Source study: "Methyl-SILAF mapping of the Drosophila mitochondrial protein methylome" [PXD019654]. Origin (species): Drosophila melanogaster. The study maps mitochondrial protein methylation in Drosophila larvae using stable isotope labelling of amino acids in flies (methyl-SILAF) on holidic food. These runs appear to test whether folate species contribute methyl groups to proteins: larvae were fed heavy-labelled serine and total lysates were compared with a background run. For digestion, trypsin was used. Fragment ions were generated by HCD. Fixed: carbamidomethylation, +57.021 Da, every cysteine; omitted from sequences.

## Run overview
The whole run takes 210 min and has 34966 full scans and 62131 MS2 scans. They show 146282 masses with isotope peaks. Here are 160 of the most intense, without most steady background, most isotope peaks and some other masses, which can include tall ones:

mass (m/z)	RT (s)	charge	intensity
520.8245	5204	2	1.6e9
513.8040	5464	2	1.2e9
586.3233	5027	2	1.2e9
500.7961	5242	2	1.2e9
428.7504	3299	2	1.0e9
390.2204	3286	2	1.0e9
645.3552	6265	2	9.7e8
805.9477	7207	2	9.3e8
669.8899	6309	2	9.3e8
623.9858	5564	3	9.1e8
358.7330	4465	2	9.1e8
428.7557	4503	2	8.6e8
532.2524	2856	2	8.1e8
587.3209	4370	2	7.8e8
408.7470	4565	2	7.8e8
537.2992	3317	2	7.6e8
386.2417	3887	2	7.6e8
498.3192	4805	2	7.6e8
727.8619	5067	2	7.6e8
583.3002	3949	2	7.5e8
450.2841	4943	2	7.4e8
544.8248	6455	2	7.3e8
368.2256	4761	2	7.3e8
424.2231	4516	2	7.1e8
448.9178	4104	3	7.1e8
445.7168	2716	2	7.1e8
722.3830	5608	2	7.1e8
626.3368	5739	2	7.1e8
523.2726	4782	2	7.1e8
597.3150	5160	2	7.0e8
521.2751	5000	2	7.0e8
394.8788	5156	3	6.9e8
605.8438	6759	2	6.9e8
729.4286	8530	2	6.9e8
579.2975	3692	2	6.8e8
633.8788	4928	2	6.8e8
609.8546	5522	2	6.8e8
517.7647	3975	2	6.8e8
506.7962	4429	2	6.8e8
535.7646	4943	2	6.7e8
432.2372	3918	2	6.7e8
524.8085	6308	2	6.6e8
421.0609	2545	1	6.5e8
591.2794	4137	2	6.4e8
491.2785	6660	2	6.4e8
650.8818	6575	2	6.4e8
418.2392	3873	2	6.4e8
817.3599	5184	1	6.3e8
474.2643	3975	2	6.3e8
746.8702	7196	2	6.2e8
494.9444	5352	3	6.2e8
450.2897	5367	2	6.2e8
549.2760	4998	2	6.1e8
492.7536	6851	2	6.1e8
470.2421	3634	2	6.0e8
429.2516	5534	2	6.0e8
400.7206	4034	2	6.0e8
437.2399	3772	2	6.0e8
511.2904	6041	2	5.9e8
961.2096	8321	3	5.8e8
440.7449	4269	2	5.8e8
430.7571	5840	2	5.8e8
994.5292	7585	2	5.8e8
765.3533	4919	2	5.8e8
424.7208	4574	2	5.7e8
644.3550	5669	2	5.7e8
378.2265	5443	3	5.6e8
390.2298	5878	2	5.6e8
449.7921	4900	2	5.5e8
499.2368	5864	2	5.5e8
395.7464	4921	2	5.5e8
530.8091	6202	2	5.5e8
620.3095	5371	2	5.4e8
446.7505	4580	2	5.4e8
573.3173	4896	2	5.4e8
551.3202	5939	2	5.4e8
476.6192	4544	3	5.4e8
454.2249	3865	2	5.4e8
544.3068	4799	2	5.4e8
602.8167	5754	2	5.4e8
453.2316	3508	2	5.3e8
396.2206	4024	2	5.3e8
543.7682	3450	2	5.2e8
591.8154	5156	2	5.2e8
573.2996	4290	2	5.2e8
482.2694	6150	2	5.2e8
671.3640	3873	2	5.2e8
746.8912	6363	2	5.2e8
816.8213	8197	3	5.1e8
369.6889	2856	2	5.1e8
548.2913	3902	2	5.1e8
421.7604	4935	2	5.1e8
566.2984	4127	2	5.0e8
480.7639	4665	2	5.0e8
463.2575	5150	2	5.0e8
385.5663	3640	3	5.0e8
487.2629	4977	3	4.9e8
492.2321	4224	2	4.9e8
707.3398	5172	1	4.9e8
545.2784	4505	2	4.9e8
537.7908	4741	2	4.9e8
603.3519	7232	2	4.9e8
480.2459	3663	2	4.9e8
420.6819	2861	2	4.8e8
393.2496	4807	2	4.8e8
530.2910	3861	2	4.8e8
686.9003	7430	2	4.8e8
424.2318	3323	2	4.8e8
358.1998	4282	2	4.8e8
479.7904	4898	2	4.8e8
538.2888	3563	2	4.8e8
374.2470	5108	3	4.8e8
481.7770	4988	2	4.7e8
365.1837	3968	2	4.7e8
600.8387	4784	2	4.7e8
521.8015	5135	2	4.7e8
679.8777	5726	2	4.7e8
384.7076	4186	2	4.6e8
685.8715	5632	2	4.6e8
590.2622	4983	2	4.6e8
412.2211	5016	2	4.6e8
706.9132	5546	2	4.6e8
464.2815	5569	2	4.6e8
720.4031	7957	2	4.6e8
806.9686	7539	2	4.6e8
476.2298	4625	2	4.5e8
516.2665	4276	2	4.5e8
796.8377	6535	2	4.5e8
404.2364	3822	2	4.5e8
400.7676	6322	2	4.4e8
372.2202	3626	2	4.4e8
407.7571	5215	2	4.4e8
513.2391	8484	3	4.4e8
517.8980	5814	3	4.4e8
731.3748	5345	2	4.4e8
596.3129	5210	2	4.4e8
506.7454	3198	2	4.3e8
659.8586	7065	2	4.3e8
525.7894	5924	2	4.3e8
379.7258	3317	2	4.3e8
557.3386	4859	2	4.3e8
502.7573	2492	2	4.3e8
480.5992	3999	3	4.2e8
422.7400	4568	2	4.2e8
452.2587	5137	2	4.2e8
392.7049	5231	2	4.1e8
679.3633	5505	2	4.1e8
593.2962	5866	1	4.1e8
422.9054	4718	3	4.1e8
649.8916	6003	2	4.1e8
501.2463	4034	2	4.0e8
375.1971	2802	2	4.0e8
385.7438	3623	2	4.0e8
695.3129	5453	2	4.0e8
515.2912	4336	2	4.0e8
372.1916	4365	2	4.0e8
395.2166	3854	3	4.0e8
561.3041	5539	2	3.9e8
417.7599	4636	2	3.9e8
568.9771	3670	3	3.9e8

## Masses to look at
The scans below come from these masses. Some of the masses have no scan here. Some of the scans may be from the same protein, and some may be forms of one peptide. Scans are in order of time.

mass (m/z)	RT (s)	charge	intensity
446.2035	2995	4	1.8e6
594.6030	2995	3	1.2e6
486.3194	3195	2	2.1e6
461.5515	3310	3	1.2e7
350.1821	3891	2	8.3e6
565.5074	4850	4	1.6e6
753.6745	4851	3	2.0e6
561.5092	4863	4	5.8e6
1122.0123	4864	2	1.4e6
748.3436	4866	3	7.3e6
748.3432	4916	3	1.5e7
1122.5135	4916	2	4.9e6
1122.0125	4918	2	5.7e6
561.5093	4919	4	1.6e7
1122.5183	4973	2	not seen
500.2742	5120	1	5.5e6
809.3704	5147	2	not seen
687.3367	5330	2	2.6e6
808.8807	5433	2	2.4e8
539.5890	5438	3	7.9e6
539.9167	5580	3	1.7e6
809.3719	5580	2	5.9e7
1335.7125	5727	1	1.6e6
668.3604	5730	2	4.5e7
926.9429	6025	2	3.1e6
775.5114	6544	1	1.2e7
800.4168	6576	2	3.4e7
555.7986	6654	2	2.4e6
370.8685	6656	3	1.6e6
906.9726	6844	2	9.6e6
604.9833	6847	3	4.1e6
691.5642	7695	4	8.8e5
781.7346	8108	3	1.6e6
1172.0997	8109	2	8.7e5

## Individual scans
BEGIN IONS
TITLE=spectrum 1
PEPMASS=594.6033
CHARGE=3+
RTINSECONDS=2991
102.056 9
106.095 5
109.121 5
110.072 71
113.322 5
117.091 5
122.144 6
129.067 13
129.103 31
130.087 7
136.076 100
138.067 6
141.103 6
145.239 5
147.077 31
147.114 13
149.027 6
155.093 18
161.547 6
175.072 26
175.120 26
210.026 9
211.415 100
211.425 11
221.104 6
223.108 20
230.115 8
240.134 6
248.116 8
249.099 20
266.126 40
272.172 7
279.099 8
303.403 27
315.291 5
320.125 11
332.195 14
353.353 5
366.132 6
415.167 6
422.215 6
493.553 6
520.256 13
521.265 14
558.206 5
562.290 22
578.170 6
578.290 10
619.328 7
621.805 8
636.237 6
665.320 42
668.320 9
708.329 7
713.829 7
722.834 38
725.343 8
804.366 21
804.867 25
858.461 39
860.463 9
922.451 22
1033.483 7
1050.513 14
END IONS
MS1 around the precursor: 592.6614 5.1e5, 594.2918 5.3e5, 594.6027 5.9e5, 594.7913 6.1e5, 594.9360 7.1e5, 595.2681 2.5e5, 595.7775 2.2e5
ID: SSYDSSNPHSYRPER
Certainty: 0.99
Alternatives: none
Protein: Protein anoxia up-regulated (fau, C0HK95)
Ions assigned: 175.120 y1+ +R, 521.265 y8++, 578.290 y9++ +N, 621.805 y10++ +S, 665.320 y11++ +S, 722.834 y12++ +D, 804.366 y13++ +Y, 175.072 b2+ +SS, 713.829 y12-H2O++, 320.125 b3-H2O+, 147.077 a2+, 366.132 int(SYD), 102.056 imm. E, 110.072 imm. H, 136.076 imm. Y, 804.867 y13++ isotope

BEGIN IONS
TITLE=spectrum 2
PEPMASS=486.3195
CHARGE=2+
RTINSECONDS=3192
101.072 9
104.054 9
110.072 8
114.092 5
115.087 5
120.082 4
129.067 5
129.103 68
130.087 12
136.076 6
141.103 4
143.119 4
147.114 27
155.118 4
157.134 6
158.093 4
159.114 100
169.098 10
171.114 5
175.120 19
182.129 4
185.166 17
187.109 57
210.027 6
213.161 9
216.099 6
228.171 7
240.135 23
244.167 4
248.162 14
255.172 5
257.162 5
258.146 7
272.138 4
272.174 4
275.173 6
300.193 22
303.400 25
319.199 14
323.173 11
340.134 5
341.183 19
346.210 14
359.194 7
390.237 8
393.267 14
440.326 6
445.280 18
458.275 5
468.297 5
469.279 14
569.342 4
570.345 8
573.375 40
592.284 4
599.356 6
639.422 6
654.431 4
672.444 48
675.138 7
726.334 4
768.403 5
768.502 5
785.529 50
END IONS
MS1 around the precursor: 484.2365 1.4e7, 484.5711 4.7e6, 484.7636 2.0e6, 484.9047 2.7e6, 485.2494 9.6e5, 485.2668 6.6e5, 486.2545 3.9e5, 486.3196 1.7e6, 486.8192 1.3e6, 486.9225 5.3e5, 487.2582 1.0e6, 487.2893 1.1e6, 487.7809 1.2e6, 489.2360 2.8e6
ID: SVIVKVAQK
Certainty: 0.99
Alternatives: none
Protein: aldehyde dehydrogenase (NAD(+)) (Q4QPQ0)
Ions assigned: 147.114 y1+ +K, 275.173 y2+ +Q, 346.210 y3+ +A, 445.280 y4+ +V, 573.375 y5+ +K, 672.444 y6+ +V, 785.529 y7+ +I, 393.267 y7++, 187.109 b2+ +SV, 300.193 b3+ +I, 129.103 y1-H2O+, 130.087 y1-NH3+, 257.162 y2-H2O+, 258.146 y2-NH3+, 768.502 y7-NH3+, 169.098 b2-H2O+, 159.114 a2+, 143.119 int(VA-CO), 171.114 int(VA), 185.166 int(VI-CO), 213.161 int(VI), 228.171 int(VK), 440.326 int(VIVK), 101.072 imm. Q

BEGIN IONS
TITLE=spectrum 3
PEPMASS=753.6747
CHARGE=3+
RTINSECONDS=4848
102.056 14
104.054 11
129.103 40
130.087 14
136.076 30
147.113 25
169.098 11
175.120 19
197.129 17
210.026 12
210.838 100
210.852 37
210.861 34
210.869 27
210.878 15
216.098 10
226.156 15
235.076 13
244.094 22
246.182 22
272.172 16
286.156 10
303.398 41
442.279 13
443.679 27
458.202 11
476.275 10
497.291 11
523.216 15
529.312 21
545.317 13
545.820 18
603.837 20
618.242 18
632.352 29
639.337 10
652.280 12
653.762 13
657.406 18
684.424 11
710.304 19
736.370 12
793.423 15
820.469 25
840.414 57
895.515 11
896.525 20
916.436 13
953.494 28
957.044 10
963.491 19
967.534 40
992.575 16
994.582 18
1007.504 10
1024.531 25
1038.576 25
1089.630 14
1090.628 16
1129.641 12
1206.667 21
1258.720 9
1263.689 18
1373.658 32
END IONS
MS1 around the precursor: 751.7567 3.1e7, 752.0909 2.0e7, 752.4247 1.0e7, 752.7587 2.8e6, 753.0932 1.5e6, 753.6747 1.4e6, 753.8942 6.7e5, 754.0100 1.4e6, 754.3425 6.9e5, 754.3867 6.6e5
ID: M[Oxidation]SGHGREN[Deamidated]GEYALSNYTEVK
Certainty: 0.85
Alternatives: none
Protein: aldehyde dehydrogenase (NAD(+)) (Q4QPQ0)
Ions assigned: 147.113 y1+ +K, 246.182 y2+ +V, 476.275 y4+ +TE, 639.337 y5+ +Y, 840.414 y7+ +SN, 953.494 y8+ +L, 1024.531 y9+ +A, 1373.658 y12+ +GEY, 235.076 b2+ +M[Oxidation]S, 443.679 b8++, 618.242 b11++ +GEY, 653.762 b12++ +A, 710.304 b13++ +L, 129.103 y1-H2O+, 130.087 y1-NH3+, 1007.504 y9-NH3+, 458.202 int(GREN[Deamidated]), 102.056 imm. E, 104.054 imm. M, 136.076 imm. Y

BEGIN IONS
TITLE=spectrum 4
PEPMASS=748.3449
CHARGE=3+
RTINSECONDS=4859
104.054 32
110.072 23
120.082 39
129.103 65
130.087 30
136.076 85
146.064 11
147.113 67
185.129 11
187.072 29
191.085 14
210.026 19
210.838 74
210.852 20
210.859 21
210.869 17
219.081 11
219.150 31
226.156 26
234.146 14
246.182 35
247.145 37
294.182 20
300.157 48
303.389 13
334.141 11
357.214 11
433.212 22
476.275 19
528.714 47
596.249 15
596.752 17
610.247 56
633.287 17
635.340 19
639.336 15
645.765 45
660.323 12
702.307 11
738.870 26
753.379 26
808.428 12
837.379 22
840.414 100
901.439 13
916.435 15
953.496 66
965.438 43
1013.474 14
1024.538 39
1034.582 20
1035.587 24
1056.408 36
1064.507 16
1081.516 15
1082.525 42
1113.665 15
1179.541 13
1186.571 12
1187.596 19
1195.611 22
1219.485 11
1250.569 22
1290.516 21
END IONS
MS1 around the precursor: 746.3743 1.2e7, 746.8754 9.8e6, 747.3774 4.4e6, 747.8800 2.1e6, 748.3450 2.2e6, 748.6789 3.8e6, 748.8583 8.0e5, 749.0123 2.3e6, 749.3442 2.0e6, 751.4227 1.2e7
Compared with scan 3, the neutral mass is about 15.99 Da lighter. Recurring here: that scan's y1+, y2+, y4+, y5+, y7+, y8+ and y9+. Moved by the same mass, divided by the ion's charge: that scan's b2+ to 219.081, b11++ to 610.247, b12++ to 645.765, b13++ to 702.307.
ID: MSGHGREN[Deamidated]GEYALSNYTEVK
Certainty: 0.85
Alternatives: none
Protein: aldehyde dehydrogenase (NAD(+)) (Q4QPQ0)
Ions assigned: 147.113 y1+ +K, 246.182 y2+ +V, 476.275 y4+ +TE, 639.336 y5+ +Y, 753.379 y6+ +N, 840.414 y7+ +S, 953.496 y8+ +L, 1024.538 y9+ +A, 1187.596 y10+ +Y, 219.081 b2+ +MS, 528.714 b10++, 1219.485 b11+ +Y, 610.247 b11++, 1290.516 b12+ +A, 645.765 b12++, 702.307 b13++ +L, 129.103 y1-H2O+, 130.087 y1-NH3+, 357.214 y3-H2O+, 191.085 a2+, 185.129 int(AL), 187.072 int(GE), 104.054 imm. M, 110.072 imm. H, 136.076 imm. Y

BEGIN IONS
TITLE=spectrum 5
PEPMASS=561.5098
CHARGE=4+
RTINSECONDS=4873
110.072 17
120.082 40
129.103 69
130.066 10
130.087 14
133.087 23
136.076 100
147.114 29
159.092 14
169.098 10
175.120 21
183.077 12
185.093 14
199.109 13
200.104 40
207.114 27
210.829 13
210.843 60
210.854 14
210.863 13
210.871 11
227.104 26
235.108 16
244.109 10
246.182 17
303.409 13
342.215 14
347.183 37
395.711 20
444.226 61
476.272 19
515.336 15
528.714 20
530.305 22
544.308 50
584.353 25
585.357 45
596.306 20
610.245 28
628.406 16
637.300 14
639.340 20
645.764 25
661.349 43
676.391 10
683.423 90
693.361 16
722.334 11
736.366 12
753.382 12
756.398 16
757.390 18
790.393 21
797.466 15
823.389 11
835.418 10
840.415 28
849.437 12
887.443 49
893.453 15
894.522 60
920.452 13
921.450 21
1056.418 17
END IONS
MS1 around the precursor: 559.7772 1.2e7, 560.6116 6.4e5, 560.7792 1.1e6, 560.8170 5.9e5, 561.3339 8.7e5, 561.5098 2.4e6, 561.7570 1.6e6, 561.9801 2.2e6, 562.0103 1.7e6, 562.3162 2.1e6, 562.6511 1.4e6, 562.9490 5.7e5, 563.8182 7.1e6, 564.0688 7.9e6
The same neutral mass as scan 4, in a different charge state and at about the same time. Recurring here: scan 4's b11++, b12++, y1+, y2+, y4+, y5+, y6+ and y7+.
ID: MSGHGREN[Deamidated]GEYALSNYTEVK
Certainty: 0.80
Alternatives: none
Protein: aldehyde dehydrogenase (NAD(+)) (Q4QPQ0), if the peptide is right
Ions assigned: 147.114 y1+ +K, 246.182 y2+ +V, 476.272 y4+ +TE, 639.340 y5+ +Y, 753.382 y6+ +N, 840.415 y7+ +S, 1056.418 b10+, 528.714 b10++, 610.245 b11++ +Y, 645.764 b12++ +A, 129.103 y1-H2O+, 130.087 y1-NH3+, 823.389 y7-NH3+, 110.072 imm. H, 136.076 imm. Y

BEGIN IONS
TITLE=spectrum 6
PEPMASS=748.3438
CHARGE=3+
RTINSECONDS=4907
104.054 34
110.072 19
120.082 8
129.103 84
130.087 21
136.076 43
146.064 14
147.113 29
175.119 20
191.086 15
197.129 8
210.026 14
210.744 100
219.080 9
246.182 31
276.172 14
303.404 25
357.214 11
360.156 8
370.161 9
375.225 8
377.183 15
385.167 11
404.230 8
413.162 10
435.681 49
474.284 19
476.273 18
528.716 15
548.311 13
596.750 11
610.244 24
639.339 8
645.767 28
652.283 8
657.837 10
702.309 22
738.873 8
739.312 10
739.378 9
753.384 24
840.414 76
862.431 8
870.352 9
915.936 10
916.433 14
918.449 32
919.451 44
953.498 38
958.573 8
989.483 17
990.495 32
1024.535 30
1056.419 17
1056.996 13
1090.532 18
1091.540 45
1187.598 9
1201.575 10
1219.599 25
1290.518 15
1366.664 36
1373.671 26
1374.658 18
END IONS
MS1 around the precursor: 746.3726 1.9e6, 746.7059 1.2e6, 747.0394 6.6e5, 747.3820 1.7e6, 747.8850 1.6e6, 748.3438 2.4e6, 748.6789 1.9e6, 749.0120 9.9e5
The same precursor as scan 4. Shared peaks include that scan's y2+, y4+, y5+, y6+, y7+, y8+, y9+ and y10+.
ID: MSGHGREN[Deamidated]GEYALSNYTEVK
Certainty: 0.95
Alternatives: none
Protein: aldehyde dehydrogenase (NAD(+)) (Q4QPQ0)
Ions assigned: 147.113 y1+ +K, 246.182 y2+ +V, 375.225 y3+ +E, 476.273 y4+ +T, 639.339 y5+ +Y, 753.384 y6+ +N, 840.414 y7+ +S, 953.498 y8+ +L, 1024.535 y9+ +A, 1187.598 y10+ +Y, 1373.671 y12+ +GE, 915.936 y16++, 219.080 b2+ +MS, 413.162 b4+ +GH, 870.352 b8+, 435.681 b8++, 1056.419 b10+ +GE, 528.716 b10++, 610.244 b11++ +Y, 1290.518 b12+ +A, 645.767 b12++, 702.309 b13++ +L, 129.103 y1-H2O+, 130.087 y1-NH3+, 357.214 y3-H2O+, 191.086 a2+, 385.167 a4+, 104.054 imm. M, 110.072 imm. H, 136.076 imm. Y, 916.433 y16++ isotope

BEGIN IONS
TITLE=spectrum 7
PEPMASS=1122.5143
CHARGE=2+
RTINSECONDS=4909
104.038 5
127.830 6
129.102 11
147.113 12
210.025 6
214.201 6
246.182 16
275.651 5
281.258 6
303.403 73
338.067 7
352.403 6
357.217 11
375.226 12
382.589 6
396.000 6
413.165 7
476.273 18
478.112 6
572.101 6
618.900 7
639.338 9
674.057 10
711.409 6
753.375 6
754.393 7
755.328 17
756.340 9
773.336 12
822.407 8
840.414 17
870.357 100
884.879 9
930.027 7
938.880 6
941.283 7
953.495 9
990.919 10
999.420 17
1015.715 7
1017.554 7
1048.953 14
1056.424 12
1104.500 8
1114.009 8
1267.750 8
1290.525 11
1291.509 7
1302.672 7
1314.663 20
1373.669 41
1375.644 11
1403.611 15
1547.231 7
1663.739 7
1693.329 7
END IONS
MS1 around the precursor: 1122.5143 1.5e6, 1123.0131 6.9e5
ID: MSGHGREN[Deamidated]GEYALSNYTEVK at M+1
Certainty: 0.90
Alternatives: none
Protein: aldehyde dehydrogenase (NAD(+)) (Q4QPQ0)
Ions assigned: 147.113 y1+ +K, 246.182 y2+ +V, 375.226 y3+ +E, 476.273 y4+ +T, 639.338 y5+ +Y, 753.375 y6+ +N, 840.414 y7+ +S, 953.495 y8+ +L, 1373.669 y12+, 413.165 b4+, 755.328 b7+ +GRE, 870.357 b8+ +N[Deamidated], 1056.424 b10+ +GE, 1290.525 b12+ +YA, 1403.611 b13+ +L, 999.420 b18++, 1048.953 b19++ +V, 129.102 y1-H2O+, 357.217 y3-H2O+, 822.407 y7-H2O+, 990.919 b18-NH3++

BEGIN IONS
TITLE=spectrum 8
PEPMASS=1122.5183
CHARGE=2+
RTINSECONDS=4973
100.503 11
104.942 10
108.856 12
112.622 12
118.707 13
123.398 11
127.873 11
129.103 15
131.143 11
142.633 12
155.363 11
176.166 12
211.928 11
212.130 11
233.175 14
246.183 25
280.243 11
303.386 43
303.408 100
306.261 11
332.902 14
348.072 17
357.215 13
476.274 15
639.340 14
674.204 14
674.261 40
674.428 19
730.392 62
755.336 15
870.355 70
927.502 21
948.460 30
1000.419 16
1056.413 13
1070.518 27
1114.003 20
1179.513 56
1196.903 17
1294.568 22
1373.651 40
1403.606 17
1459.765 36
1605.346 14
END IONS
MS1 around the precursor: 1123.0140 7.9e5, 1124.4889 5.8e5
ID: MSGHGREN[Deamidated]GEYALSNYTEVK at M+1
Certainty: 0.90
Alternatives: none
Protein: aldehyde dehydrogenase (NAD(+)) (Q4QPQ0)
Ions assigned: 246.183 y2+ +VK, 476.274 y4+ +TE, 639.340 y5+ +Y, 1373.651 y12+, 755.336 b7+, 870.355 b8+ +N[Deamidated], 1056.413 b10+ +GE, 1403.606 b13+ +YAL, 129.103 y1-H2O+, 357.215 y3-H2O+

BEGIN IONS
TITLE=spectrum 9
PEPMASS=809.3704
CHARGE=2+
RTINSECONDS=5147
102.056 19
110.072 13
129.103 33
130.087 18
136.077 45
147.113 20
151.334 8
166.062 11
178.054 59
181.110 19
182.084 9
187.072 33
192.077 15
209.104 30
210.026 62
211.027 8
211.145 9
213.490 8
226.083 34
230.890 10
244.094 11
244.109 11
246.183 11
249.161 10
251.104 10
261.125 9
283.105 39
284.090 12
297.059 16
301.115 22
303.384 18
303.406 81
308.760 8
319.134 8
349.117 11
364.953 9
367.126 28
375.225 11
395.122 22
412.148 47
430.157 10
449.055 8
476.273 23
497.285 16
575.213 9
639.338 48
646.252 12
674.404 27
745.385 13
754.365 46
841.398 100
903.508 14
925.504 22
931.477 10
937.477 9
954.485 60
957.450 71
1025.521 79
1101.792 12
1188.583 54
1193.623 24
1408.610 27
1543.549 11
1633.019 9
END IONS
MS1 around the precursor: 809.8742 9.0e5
Relative to scan 6, the neutral mass is about 625.28 Da lighter. Recurring here: scan 6's y1+, y2+, y3+, y4+ and y5+.
ID: ENGEYALSN[Deamidated]YTEVK
Certainty: 0.99
Alternatives: none
Protein: aldehyde dehydrogenase (NAD(+)) (Q4QPQ0)
Ions assigned: 147.113 y1+ +K, 246.183 y2+ +V, 375.225 y3+ +E, 476.273 y4+ +T, 639.338 y5+ +Y, 754.365 y6+ +N[Deamidated], 841.398 y7+ +S, 954.485 y8+ +L, 1025.521 y9+ +A, 1188.583 y10+ +Y, 244.094 b2+ +EN, 301.115 b3+ +G, 430.157 b4+ +E, 129.103 y1-H2O+, 130.087 y1-NH3+, 226.083 b2-H2O+, 283.105 b3-H2O+, 284.090 b3-NH3+, 412.148 b4-H2O+, 575.213 b5-H2O+, 646.252 b6-H2O+, 102.056 a1+, 187.072 int(GE), 136.077 imm. Y

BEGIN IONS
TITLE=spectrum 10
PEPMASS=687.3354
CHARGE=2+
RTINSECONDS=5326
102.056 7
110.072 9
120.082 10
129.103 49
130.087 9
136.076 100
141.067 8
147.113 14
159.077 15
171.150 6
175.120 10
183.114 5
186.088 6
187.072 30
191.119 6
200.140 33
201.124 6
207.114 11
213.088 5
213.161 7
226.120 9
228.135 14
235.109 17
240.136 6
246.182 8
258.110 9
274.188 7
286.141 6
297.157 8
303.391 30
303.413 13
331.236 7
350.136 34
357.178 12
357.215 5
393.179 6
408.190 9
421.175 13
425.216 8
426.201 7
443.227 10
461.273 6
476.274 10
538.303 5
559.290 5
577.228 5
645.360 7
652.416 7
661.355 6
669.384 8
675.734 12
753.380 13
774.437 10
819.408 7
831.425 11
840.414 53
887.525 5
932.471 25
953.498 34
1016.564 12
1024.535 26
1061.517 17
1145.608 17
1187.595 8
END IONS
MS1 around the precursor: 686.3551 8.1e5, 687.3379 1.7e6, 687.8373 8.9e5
Against scan 9, this peptide measures about 244.07 Da lighter. The peaks in common include scan 9's y1+, y2+ and y4+.
ID: GEYALSNYTEVK
Certainty: 0.99
Alternatives: none
Protein: aldehyde dehydrogenase (NAD(+)) (Q4QPQ0)
Ions assigned: 147.113 y1+ +K, 246.182 y2+ +V, 476.274 y4+ +TE, 753.380 y6+ +NY, 840.414 y7+ +S, 953.498 y8+ +L, 1024.535 y9+ +A, 1187.595 y10+ +Y, 187.072 b2+ +GE, 350.136 b3+ +Y, 421.175 b4+ +A, 129.103 y1-H2O+, 130.087 y1-NH3+, 357.215 y3-H2O+, 159.077 a2+, 393.179 a4+, 183.114 int(LS-H2O), 201.124 int(LS), 207.114 int(YA-CO), 235.109 int(YA), 102.056 imm. E, 136.076 imm. Y

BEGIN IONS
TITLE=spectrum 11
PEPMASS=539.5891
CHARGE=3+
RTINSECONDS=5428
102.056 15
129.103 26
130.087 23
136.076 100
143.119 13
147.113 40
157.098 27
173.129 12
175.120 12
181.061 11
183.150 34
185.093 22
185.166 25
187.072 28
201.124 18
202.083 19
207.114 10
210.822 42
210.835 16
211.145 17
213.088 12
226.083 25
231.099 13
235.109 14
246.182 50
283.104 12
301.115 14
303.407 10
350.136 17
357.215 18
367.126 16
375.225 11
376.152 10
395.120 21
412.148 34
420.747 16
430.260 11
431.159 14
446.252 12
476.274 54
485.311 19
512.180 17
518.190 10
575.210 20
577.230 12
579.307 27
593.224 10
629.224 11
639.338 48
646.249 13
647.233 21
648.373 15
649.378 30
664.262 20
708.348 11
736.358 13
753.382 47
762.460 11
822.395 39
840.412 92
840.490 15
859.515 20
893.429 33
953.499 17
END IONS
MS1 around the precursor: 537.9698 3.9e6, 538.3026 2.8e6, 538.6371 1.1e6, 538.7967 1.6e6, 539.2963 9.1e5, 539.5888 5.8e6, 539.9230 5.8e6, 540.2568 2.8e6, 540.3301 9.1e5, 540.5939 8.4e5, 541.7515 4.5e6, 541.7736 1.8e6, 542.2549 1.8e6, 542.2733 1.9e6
Against scan 9, the neutral mass is about 0.98 Da lighter. The peaks in common include that scan's b3+, y1+, y2+, y3+, y4+ and y5+. Shifted by that mass: scan 9's y6+ to 753.382, y7+ to 840.412, y8+ to 953.499.
ID: ENGEYALSNYTEVK
Certainty: 0.99
Alternatives: none
Protein: aldehyde dehydrogenase (NAD(+)) (Q4QPQ0)
Ions assigned: 147.113 y1+ +K, 246.182 y2+ +V, 375.225 y3+ +E, 476.274 y4+ +T, 639.338 y5+ +Y, 753.382 y6+ +N, 840.412 y7+ +S, 953.499 y8+ +L, 301.115 b3+ +ENG, 593.224 b5+ +EY, 664.262 b6+ +A, 129.103 y1-H2O+, 130.087 y1-NH3+, 357.215 y3-H2O+, 736.358 y6-NH3+, 822.395 y7-H2O+, 226.083 b2-H2O+, 283.104 b3-H2O+, 412.148 b4-H2O+, 575.210 b5-H2O+, 646.249 b6-H2O+, 647.233 b6-NH3+, 102.056 a1+, 173.129 int(LS-CO), 187.072 int(GE), 201.124 int(LS), 202.083 int(SN), 207.114 int(YA-CO), 213.088 int(TE-H2O), 231.099 int(TE), 235.109 int(YA), 350.136 int(GEY), 136.076 imm. Y

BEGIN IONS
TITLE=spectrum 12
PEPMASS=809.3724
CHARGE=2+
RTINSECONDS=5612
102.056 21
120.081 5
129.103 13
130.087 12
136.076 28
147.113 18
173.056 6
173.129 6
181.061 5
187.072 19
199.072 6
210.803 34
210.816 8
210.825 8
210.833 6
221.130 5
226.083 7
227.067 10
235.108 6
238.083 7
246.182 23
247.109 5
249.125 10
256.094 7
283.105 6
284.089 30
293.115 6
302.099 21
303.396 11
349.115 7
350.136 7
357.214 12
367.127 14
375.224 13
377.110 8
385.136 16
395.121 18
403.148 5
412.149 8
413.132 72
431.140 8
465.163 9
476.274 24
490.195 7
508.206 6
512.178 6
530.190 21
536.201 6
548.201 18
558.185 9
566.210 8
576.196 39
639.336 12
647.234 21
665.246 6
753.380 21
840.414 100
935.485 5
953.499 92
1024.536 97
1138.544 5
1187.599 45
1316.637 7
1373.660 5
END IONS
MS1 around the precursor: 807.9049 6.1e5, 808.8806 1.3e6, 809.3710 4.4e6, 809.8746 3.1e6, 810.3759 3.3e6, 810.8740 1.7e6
Same precursor as scan 9, but 8 min later. A modification may sit on another residue here, which would move the fragments between the two sites. The peaks in common include scan 9's y1+, y2+, y3+, y4+ and y5+.
ID: EN[Deamidated]GEYALSNYTEVK
Certainty: 0.95
Alternatives: none
Protein: aldehyde dehydrogenase (NAD(+)) (Q4QPQ0)
Ions assigned: 147.113 y1+ +K, 246.182 y2+ +V, 375.224 y3+ +E, 476.274 y4+ +T, 639.336 y5+ +Y, 753.380 y6+ +N, 840.414 y7+ +S, 953.499 y8+ +L, 1024.536 y9+ +A, 1187.599 y10+ +Y, 1316.637 y11+ +E, 1373.660 y12+ +G, 302.099 b3+ +EN[Deamidated]G, 431.140 b4+ +E, 665.246 b6+ +YA, 129.103 y1-H2O+, 130.087 y1-NH3+, 357.214 y3-H2O+, 935.485 y8-H2O+, 227.067 b2-H2O+, 284.089 b3-H2O+, 413.132 b4-H2O+, 576.196 b5-H2O+, 647.234 b6-H2O+, 102.056 a1+, 403.148 a4+, 173.056 int(N[Deamidated]G), 187.072 int(GE), 235.108 int(YA), 293.115 int(EY), 350.136 int(GEY), 465.163 int(N[Deamidated]GEY), 508.206 int(NYTE), 136.076 imm. Y

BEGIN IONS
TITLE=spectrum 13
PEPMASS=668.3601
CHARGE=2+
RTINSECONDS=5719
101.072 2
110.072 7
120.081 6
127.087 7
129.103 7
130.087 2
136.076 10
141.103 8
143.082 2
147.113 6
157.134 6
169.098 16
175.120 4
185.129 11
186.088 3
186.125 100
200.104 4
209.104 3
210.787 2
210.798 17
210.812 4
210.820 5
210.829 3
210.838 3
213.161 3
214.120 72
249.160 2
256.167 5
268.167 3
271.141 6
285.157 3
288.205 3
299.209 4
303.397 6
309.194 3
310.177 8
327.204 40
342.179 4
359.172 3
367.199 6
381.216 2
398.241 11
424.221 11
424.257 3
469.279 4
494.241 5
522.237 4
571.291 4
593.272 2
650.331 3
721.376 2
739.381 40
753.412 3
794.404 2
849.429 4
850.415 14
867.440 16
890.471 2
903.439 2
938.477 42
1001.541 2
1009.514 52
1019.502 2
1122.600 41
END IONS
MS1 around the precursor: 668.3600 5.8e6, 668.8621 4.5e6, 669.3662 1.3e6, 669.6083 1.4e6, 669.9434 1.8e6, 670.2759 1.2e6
ID: NVLAAQAPFGGYK
Certainty: 0.99
Alternatives: none
Protein: aldehyde dehydrogenase (NAD(+)) (Q4QPQ0)
Ions assigned: 147.113 y1+ +K, 310.177 y2+ +Y, 367.199 y3+ +G, 424.221 y4+ +G, 571.291 y5+ +F, 739.381 y7+ +AP, 867.440 y8+ +Q, 938.477 y9+ +A, 1009.514 y10+ +A, 1122.600 y11+ +L, 214.120 b2+ +NV, 327.204 b3+ +L, 398.241 b4+ +A, 469.279 b5+ +A, 129.103 y1-H2O+, 130.087 y1-NH3+, 850.415 y8-NH3+, 309.194 b3-H2O+, 381.216 b4-NH3+, 186.125 a2+, 299.209 a3+, 141.103 int(AP-CO), 143.082 int(AA), 157.134 int(LA-CO), 169.098 int(AP), 185.129 int(LA), 200.104 int(AQ), 213.161 int(VL), 256.167 int(LAA), 271.141 int(AAQ), 342.179 int(AAQA), 359.172 int(PFGG), 522.237 int(PFGGY), 101.072 imm. Q, 120.081 imm. F, 136.076 imm. Y

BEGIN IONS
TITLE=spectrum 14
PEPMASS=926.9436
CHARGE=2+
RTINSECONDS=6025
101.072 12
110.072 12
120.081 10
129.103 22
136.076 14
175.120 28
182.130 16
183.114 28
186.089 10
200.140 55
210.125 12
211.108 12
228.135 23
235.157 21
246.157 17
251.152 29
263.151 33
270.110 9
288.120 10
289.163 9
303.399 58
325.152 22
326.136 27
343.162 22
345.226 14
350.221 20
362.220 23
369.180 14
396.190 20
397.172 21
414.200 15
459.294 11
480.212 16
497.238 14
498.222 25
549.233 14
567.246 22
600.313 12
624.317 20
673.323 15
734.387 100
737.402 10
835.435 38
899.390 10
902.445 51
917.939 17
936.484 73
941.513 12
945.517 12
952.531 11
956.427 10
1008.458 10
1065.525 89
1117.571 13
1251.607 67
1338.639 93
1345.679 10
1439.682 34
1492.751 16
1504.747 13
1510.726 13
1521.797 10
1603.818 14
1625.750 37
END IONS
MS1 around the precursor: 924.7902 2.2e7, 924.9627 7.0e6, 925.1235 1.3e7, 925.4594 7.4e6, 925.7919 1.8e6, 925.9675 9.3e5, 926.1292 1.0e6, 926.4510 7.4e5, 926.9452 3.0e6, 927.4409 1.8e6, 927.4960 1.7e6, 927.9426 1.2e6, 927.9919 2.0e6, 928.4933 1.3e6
ID: QVDATSWETTPYEVAR
Certainty: 0.99
Alternatives: none
Protein: threonine--tRNA ligase (ThrRS, Q8MRL7)
Ions assigned: 175.120 y1+ +R, 246.157 y2+ +A, 345.226 y3+ +V, 734.387 y6+ +PYE, 835.435 y7+ +T, 936.484 y8+ +T, 1065.525 y9+ +E, 1251.607 y10+ +W, 1338.639 y11+ +S, 1439.682 y12+ +T, 1510.726 y13+ +A, 1625.750 y14+ +D, 228.135 b2+ +QV, 343.162 b3+ +D, 414.200 b4+ +A, 210.125 b2-H2O+, 211.108 b2-NH3+, 325.152 b3-H2O+, 326.136 b3-NH3+, 396.190 b4-H2O+, 397.172 b4-NH3+, 497.238 b5-H2O+, 498.222 b5-NH3+, 899.390 b8-H2O+, 101.072 a1+, 200.140 a2+, 917.939 precursor-H2O++, 270.110 int(DAT-H2O), 288.120 int(DAT), 136.076 imm. Y

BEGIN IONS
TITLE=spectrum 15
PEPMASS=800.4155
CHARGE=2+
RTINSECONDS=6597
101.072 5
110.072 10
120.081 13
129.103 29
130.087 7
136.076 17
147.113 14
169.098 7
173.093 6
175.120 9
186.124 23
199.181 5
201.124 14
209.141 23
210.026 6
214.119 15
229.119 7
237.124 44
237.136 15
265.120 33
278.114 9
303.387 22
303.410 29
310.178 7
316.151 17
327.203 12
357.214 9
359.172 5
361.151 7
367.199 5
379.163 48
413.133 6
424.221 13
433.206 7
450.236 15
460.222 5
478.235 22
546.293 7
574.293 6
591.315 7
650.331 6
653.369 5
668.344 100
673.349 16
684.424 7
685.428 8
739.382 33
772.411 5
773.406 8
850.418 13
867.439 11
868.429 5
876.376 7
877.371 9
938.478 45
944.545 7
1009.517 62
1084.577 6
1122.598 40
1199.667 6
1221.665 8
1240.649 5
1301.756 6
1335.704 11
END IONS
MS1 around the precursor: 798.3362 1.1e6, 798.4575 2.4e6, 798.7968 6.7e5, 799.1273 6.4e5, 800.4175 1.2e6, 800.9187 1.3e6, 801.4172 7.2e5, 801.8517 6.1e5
Relative to scan 13, the neutral mass is about 264.11 Da heavier. Shared peaks include that scan's y2+, y3+, y4+, y7+, y8+, y9+, y10+ and y11+. Shifted by that mass: that scan's b2+ to 478.235 (b4+ here), b3+ to 591.315 (b5+ here).
ID: TYNVLAAQAPFGGYK
Certainty: 0.99
Alternatives: none
Protein: aldehyde dehydrogenase (NAD(+)) (Q4QPQ0)
Ions assigned: 147.113 y1+ +K, 310.178 y2+ +Y, 367.199 y3+ +G, 424.221 y4+ +G, 668.344 y6+ +PF, 739.382 y7+ +A, 867.439 y8+ +Q, 938.478 y9+ +A, 1009.517 y10+ +A, 1122.598 y11+ +L, 1221.665 y12+ +V, 1335.704 y13+ +N, 265.120 b2+ +TY, 379.163 b3+ +N, 478.235 b4+ +V, 591.315 b5+ +L, 129.103 y1-H2O+, 130.087 y1-NH3+, 850.418 y8-NH3+, 361.151 b3-H2O+, 460.222 b4-H2O+, 574.293 b5-NH3+, 237.124 a2+, 450.236 a4+, 169.098 int(AP), 186.124 int(NV-CO), 214.119 int(NV), 278.114 int(YN), 327.203 int(NVL), 359.172 int(PFGG), 101.072 imm. Q, 120.081 imm. F, 136.076 imm. Y

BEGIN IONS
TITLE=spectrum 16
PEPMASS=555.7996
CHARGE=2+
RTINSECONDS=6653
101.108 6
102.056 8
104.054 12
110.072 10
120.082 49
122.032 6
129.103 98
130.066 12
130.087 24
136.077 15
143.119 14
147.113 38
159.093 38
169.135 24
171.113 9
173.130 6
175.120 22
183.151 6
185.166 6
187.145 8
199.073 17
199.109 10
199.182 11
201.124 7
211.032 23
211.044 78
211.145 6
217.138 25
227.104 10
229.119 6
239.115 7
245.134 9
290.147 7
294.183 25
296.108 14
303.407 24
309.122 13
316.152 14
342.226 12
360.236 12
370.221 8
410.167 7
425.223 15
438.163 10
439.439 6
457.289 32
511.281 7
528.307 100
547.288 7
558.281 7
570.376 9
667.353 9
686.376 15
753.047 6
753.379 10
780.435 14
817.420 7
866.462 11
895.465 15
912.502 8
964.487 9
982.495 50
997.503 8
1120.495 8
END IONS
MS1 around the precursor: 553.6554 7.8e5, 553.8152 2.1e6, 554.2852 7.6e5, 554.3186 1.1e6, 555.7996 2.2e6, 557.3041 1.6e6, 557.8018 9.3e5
ID: KSDLLEMFK
Certainty: 0.99
Alternatives: none
Protein: threonine--tRNA ligase (ThrRS, Q8MRL7)
Ions assigned: 147.113 y1+ +K, 294.183 y2+ +F, 425.223 y3+ +M, 667.353 y5+ +LE, 780.435 y6+ +L, 895.465 y7+ +D, 982.495 y8+ +S, 686.376 b6+, 817.420 b7+ +M, 964.487 b8+ +F, 129.103 y1-H2O+, 130.087 y1-NH3+, 199.109 b2-NH3+, 101.108 a1+, 547.288 precursor-NH3++, 316.152 int(SDL), 102.056 imm. E, 104.054 imm. M, 120.082 imm. F

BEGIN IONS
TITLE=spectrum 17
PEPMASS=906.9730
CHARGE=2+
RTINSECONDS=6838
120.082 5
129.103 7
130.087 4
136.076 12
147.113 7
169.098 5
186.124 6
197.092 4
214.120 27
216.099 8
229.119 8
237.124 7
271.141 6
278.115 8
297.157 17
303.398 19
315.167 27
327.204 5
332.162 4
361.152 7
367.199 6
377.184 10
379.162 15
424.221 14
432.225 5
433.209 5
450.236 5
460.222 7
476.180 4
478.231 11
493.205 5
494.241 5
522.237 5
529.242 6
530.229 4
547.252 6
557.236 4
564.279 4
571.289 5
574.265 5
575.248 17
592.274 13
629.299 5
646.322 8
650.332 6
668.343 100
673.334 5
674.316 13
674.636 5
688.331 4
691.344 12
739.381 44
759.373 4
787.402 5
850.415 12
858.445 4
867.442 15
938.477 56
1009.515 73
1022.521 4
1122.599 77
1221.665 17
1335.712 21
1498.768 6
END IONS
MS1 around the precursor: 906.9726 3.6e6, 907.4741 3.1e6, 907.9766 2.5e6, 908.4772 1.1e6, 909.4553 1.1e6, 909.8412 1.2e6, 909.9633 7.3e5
Compared with scan 15, this peptide measures about 213.12 Da heavier. Recurring here: scan 15's y6+, y7+, y8+, y9+, y10+, y11+, y12+ and y13+. Shifted by that mass: that scan's b2+ to 478.231 (b4+ here), b3+ to 592.274 (b5+ here), b4+ to 691.344 (b6+ here).
ID: VNTYNVLAAQAPFGGYK
Certainty: 0.99
Alternatives: none
Protein: aldehyde dehydrogenase (NAD(+)) (Q4QPQ0)
Ions assigned: 147.113 y1+ +K, 367.199 y3+ +GY, 424.221 y4+ +G, 571.289 y5+ +F, 668.343 y6+ +P, 739.381 y7+ +A, 867.442 y8+ +Q, 938.477 y9+ +A, 1009.515 y10+ +A, 1122.599 y11+ +L, 1221.665 y12+ +V, 1335.712 y13+ +N, 1498.768 y14+ +Y, 214.120 b2+ +VN, 315.167 b3+ +T, 478.231 b4+ +Y, 592.274 b5+ +N, 691.344 b6+ +V, 129.103 y1-H2O+, 130.087 y1-NH3+, 850.415 y8-NH3+, 197.092 b2-NH3+, 297.157 b3-H2O+, 460.222 b4-H2O+, 574.265 b5-H2O+, 575.248 b5-NH3+, 673.334 b6-H2O+, 674.316 b6-NH3+, 787.402 b7-NH3+, 858.445 b8-NH3+, 186.124 a2+, 450.236 a4+, 564.279 a5+, 169.098 int(AP), 216.099 int(NT), 271.141 int(AAQ), 278.115 int(YN), 327.204 int(NVL), 361.152 int(NTY-H2O), 377.184 int(YNV), 379.162 int(NTY), 493.205 int(NTYN), 522.237 int(PFGGY), 120.082 imm. F, 136.076 imm. Y

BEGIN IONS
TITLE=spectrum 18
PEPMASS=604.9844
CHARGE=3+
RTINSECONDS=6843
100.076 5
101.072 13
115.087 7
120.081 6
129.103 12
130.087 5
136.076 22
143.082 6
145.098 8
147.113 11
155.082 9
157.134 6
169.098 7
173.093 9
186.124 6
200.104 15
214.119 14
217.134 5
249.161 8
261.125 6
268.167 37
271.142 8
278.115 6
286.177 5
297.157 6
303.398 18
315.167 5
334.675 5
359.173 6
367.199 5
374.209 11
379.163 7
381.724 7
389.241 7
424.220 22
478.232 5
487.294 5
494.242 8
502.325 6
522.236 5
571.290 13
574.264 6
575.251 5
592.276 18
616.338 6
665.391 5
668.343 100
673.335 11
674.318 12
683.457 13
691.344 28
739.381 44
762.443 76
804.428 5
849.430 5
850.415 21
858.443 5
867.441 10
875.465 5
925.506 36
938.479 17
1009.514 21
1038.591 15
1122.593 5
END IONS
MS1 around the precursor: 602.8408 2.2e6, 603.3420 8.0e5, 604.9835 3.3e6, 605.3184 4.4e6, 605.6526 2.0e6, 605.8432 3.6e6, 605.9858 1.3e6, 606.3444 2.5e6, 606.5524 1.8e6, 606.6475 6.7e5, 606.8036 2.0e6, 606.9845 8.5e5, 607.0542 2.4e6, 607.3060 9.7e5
The same neutral mass as scan 17, in a different charge state and at about the same time. Shared peaks include scan 17's y4+, y5+, y6+, y7+, y8+, y9+, y10+ and y11+.
ID: VNTYNVLAAQAPFGGYK
Certainty: 0.99
Alternatives: none
Protein: aldehyde dehydrogenase (NAD(+)) (Q4QPQ0)
Ions assigned: 147.113 y1+ +K, 367.199 y3+ +GY, 424.220 y4+ +G, 571.290 y5+ +F, 668.343 y6+ +P, 334.675 y6++, 739.381 y7+ +A, 867.441 y8+ +Q, 938.479 y9+ +A, 1009.514 y10+ +A, 1122.593 y11+ +L, 214.119 b2+ +VN, 315.167 b3+ +T, 478.232 b4+ +Y, 592.276 b5+ +N, 691.344 b6+ +V, 804.428 b7+ +L, 875.465 b8+ +A, 129.103 y1-H2O+, 130.087 y1-NH3+, 850.415 y8-NH3+, 297.157 b3-H2O+, 574.264 b5-H2O+, 575.251 b5-NH3+, 673.335 b6-H2O+, 674.318 b6-NH3+, 858.443 b8-NH3+, 186.124 a2+, 115.087 int(AA-CO), 143.082 int(AA), 169.098 int(AP), 200.104 int(AQ), 271.142 int(AAQ), 278.115 int(YN), 359.173 int(PFGG), 379.163 int(NTY), 522.236 int(PFGGY), 101.072 imm. Q, 120.081 imm. F, 136.076 imm. Y

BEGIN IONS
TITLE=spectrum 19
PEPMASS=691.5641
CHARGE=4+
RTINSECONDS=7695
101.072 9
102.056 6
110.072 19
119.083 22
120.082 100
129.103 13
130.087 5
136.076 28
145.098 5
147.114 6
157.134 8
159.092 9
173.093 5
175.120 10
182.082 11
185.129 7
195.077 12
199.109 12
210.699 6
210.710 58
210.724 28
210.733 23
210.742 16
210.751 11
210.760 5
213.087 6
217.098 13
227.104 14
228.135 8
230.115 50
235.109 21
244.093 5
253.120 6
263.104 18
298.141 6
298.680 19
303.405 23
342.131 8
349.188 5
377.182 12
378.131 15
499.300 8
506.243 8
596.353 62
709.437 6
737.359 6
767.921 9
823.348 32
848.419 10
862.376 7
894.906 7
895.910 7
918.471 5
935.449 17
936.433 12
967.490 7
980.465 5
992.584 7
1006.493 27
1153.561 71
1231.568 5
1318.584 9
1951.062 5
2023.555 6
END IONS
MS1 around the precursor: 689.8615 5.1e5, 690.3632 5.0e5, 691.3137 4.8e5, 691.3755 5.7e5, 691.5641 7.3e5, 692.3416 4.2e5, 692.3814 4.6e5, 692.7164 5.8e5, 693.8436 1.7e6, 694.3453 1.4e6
ID: FDDPEAQAVFWHSSAHIMGEAMER at M+2
Certainty: 0.90
Alternatives: none
Protein: threonine--tRNA ligase (ThrRS, Q8MRL7)
Ions assigned: 175.120 y1+ +R, 506.243 y4+ +AME, 823.348 y7+ +MGE, 936.433 y8+ +I, 1231.568 y11+ +SAH, 1318.584 y12+ +S, 894.906 y15++ +FWH, 263.104 b2+ +FD, 378.131 b3+ +D, 235.109 a2+, 298.141 int(PEA), 342.131 int(DPE), 101.072 imm. Q, 102.056 imm. E, 110.072 imm. H, 120.082 imm. F, 159.092 imm. W

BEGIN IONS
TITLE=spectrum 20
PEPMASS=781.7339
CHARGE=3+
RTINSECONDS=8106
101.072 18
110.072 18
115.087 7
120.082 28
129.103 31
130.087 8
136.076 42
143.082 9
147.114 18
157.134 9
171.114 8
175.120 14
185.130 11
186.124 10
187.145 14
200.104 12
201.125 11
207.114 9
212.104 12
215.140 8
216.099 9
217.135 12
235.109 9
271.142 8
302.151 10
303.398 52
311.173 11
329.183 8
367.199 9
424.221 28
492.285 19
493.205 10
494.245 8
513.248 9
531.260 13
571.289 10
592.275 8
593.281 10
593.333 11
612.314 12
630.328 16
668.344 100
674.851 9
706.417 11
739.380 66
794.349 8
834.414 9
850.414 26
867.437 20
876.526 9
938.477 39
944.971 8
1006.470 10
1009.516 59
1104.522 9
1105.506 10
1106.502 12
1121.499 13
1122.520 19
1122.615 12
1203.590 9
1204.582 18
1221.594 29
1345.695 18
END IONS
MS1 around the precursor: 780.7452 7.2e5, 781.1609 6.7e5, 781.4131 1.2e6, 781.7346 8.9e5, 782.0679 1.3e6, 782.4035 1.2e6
Against scan 17, the neutral mass is about 530.25 Da heavier. The peaks in common include scan 17's y3+, y4+, y5+, y6+, y7+, y8+, y9+ and y10+. Moved by the same mass: scan 17's b5+ to 1122.520 (b10+ here), b6+ to 1221.594 (b11+ here).
ID: AGTVW[Oxidation]VNTYNVLAAQAPFGGYK
Certainty: 0.90
Alternatives: none
Protein: aldehyde dehydrogenase (NAD(+)) (Q4QPQ0)
Ions assigned: 147.114 y1+ +K, 367.199 y3+ +GY, 424.221 y4+ +G, 571.289 y5+ +F, 668.344 y6+ +P, 739.380 y7+ +A, 867.437 y8+ +Q, 938.477 y9+ +A, 1009.516 y10+ +A, 329.183 b4+, 531.260 b5+ +W[Oxidation], 630.328 b6+ +V, 1122.520 b10+, 1221.594 b11+ +V, 129.103 y1-H2O+, 130.087 y1-NH3+, 850.414 y8-NH3+, 212.104 b3-H2O+, 311.173 b4-H2O+, 513.248 b5-H2O+, 612.314 b6-H2O+, 1104.522 b10-H2O+, 1105.506 b10-NH3+, 1203.590 b11-H2O+, 101.072 a2+, 115.087 int(AA-CO), 143.082 int(AA), 157.134 int(LA-CO), 185.130 int(LA), 200.104 int(AQ), 201.125 int(TV), 216.099 int(NT), 271.142 int(AAQ), 302.151 int(VW[Oxidation]), 493.205 int(NTYN), 120.082 imm. F, 136.076 imm. Y, 1106.502 b10-NH3+ isotope

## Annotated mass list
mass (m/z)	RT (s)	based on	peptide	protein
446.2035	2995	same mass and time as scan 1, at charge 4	SSYDSSNPHSYRPER	fau
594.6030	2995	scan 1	SSYDSSNPHSYRPER	fau
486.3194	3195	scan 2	SVIVKVAQK	aldehyde dehydrogenase (NAD(+)) (Q4QPQ0)
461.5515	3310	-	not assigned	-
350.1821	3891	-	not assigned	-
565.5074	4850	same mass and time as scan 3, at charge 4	M[Oxidation]SGHGREN[Deamidated]GEYALSNYTEVK	aldehyde dehydrogenase (NAD(+)) (Q4QPQ0)
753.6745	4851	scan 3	M[Oxidation]SGHGREN[Deamidated]GEYALSNYTEVK	aldehyde dehydrogenase (NAD(+)) (Q4QPQ0)
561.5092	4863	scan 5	MSGHGREN[Deamidated]GEYALSNYTEVK (uncertain)	aldehyde dehydrogenase (NAD(+)) (Q4QPQ0), if the peptide is right
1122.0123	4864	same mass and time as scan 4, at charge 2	MSGHGREN[Deamidated]GEYALSNYTEVK	aldehyde dehydrogenase (NAD(+)) (Q4QPQ0)
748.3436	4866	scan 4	MSGHGREN[Deamidated]GEYALSNYTEVK	aldehyde dehydrogenase (NAD(+)) (Q4QPQ0)
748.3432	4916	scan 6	MSGHGREN[Deamidated]GEYALSNYTEVK	aldehyde dehydrogenase (NAD(+)) (Q4QPQ0)
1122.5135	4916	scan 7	MSGHGREN[Deamidated]GEYALSNYTEVK at M+1	aldehyde dehydrogenase (NAD(+)) (Q4QPQ0)
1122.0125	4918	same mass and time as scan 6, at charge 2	MSGHGREN[Deamidated]GEYALSNYTEVK	aldehyde dehydrogenase (NAD(+)) (Q4QPQ0)
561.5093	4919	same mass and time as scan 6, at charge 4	MSGHGREN[Deamidated]GEYALSNYTEVK	aldehyde dehydrogenase (NAD(+)) (Q4QPQ0)
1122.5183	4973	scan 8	MSGHGREN[Deamidated]GEYALSNYTEVK at M+1	aldehyde dehydrogenase (NAD(+)) (Q4QPQ0)
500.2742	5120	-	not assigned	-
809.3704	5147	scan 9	ENGEYALSN[Deamidated]YTEVK	aldehyde dehydrogenase (NAD(+)) (Q4QPQ0)
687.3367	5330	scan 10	GEYALSNYTEVK	aldehyde dehydrogenase (NAD(+)) (Q4QPQ0)
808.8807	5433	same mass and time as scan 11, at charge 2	ENGEYALSNYTEVK	aldehyde dehydrogenase (NAD(+)) (Q4QPQ0)
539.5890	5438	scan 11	ENGEYALSNYTEVK	aldehyde dehydrogenase (NAD(+)) (Q4QPQ0)
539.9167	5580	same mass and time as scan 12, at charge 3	EN[Deamidated]GEYALSNYTEVK	aldehyde dehydrogenase (NAD(+)) (Q4QPQ0)
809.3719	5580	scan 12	EN[Deamidated]GEYALSNYTEVK	aldehyde dehydrogenase (NAD(+)) (Q4QPQ0)
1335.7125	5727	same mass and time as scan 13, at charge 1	NVLAAQAPFGGYK	aldehyde dehydrogenase (NAD(+)) (Q4QPQ0)
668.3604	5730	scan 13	NVLAAQAPFGGYK	aldehyde dehydrogenase (NAD(+)) (Q4QPQ0)
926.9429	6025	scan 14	QVDATSWETTPYEVAR	ThrRS
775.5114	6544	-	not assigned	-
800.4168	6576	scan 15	TYNVLAAQAPFGGYK	aldehyde dehydrogenase (NAD(+)) (Q4QPQ0)
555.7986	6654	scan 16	KSDLLEMFK	ThrRS
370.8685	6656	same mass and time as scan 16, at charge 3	KSDLLEMFK	ThrRS
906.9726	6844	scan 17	VNTYNVLAAQAPFGGYK	aldehyde dehydrogenase (NAD(+)) (Q4QPQ0)
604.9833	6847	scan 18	VNTYNVLAAQAPFGGYK	aldehyde dehydrogenase (NAD(+)) (Q4QPQ0)
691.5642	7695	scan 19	FDDPEAQAVFWHSSAHIMGEAMER at M+2	ThrRS
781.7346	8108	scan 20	AGTVW[Oxidation]VNTYNVLAAQAPFGGYK	aldehyde dehydrogenase (NAD(+)) (Q4QPQ0)
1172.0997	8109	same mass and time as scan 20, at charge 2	AGTVW[Oxidation]VNTYNVLAAQAPFGGYK	aldehyde dehydrogenase (NAD(+)) (Q4QPQ0)

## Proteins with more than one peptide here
- Scans 2, 3, 4, 6, 7, 8, 9, 10, 11, 12, 13, 15, 17, 18 and 20: 8 peptides of aldehyde dehydrogenase (NAD(+)) (Q4QPQ0). These scans cover residues 511-561 of its 563 residues. Scan 5 may belong here too.
- Scans 14, 16 and 19: 3 peptides of threonine--tRNA ligase (ThrRS, Q8MRL7). These scans cover residues 118-133, 170-193 and 249-257 of its 747 residues.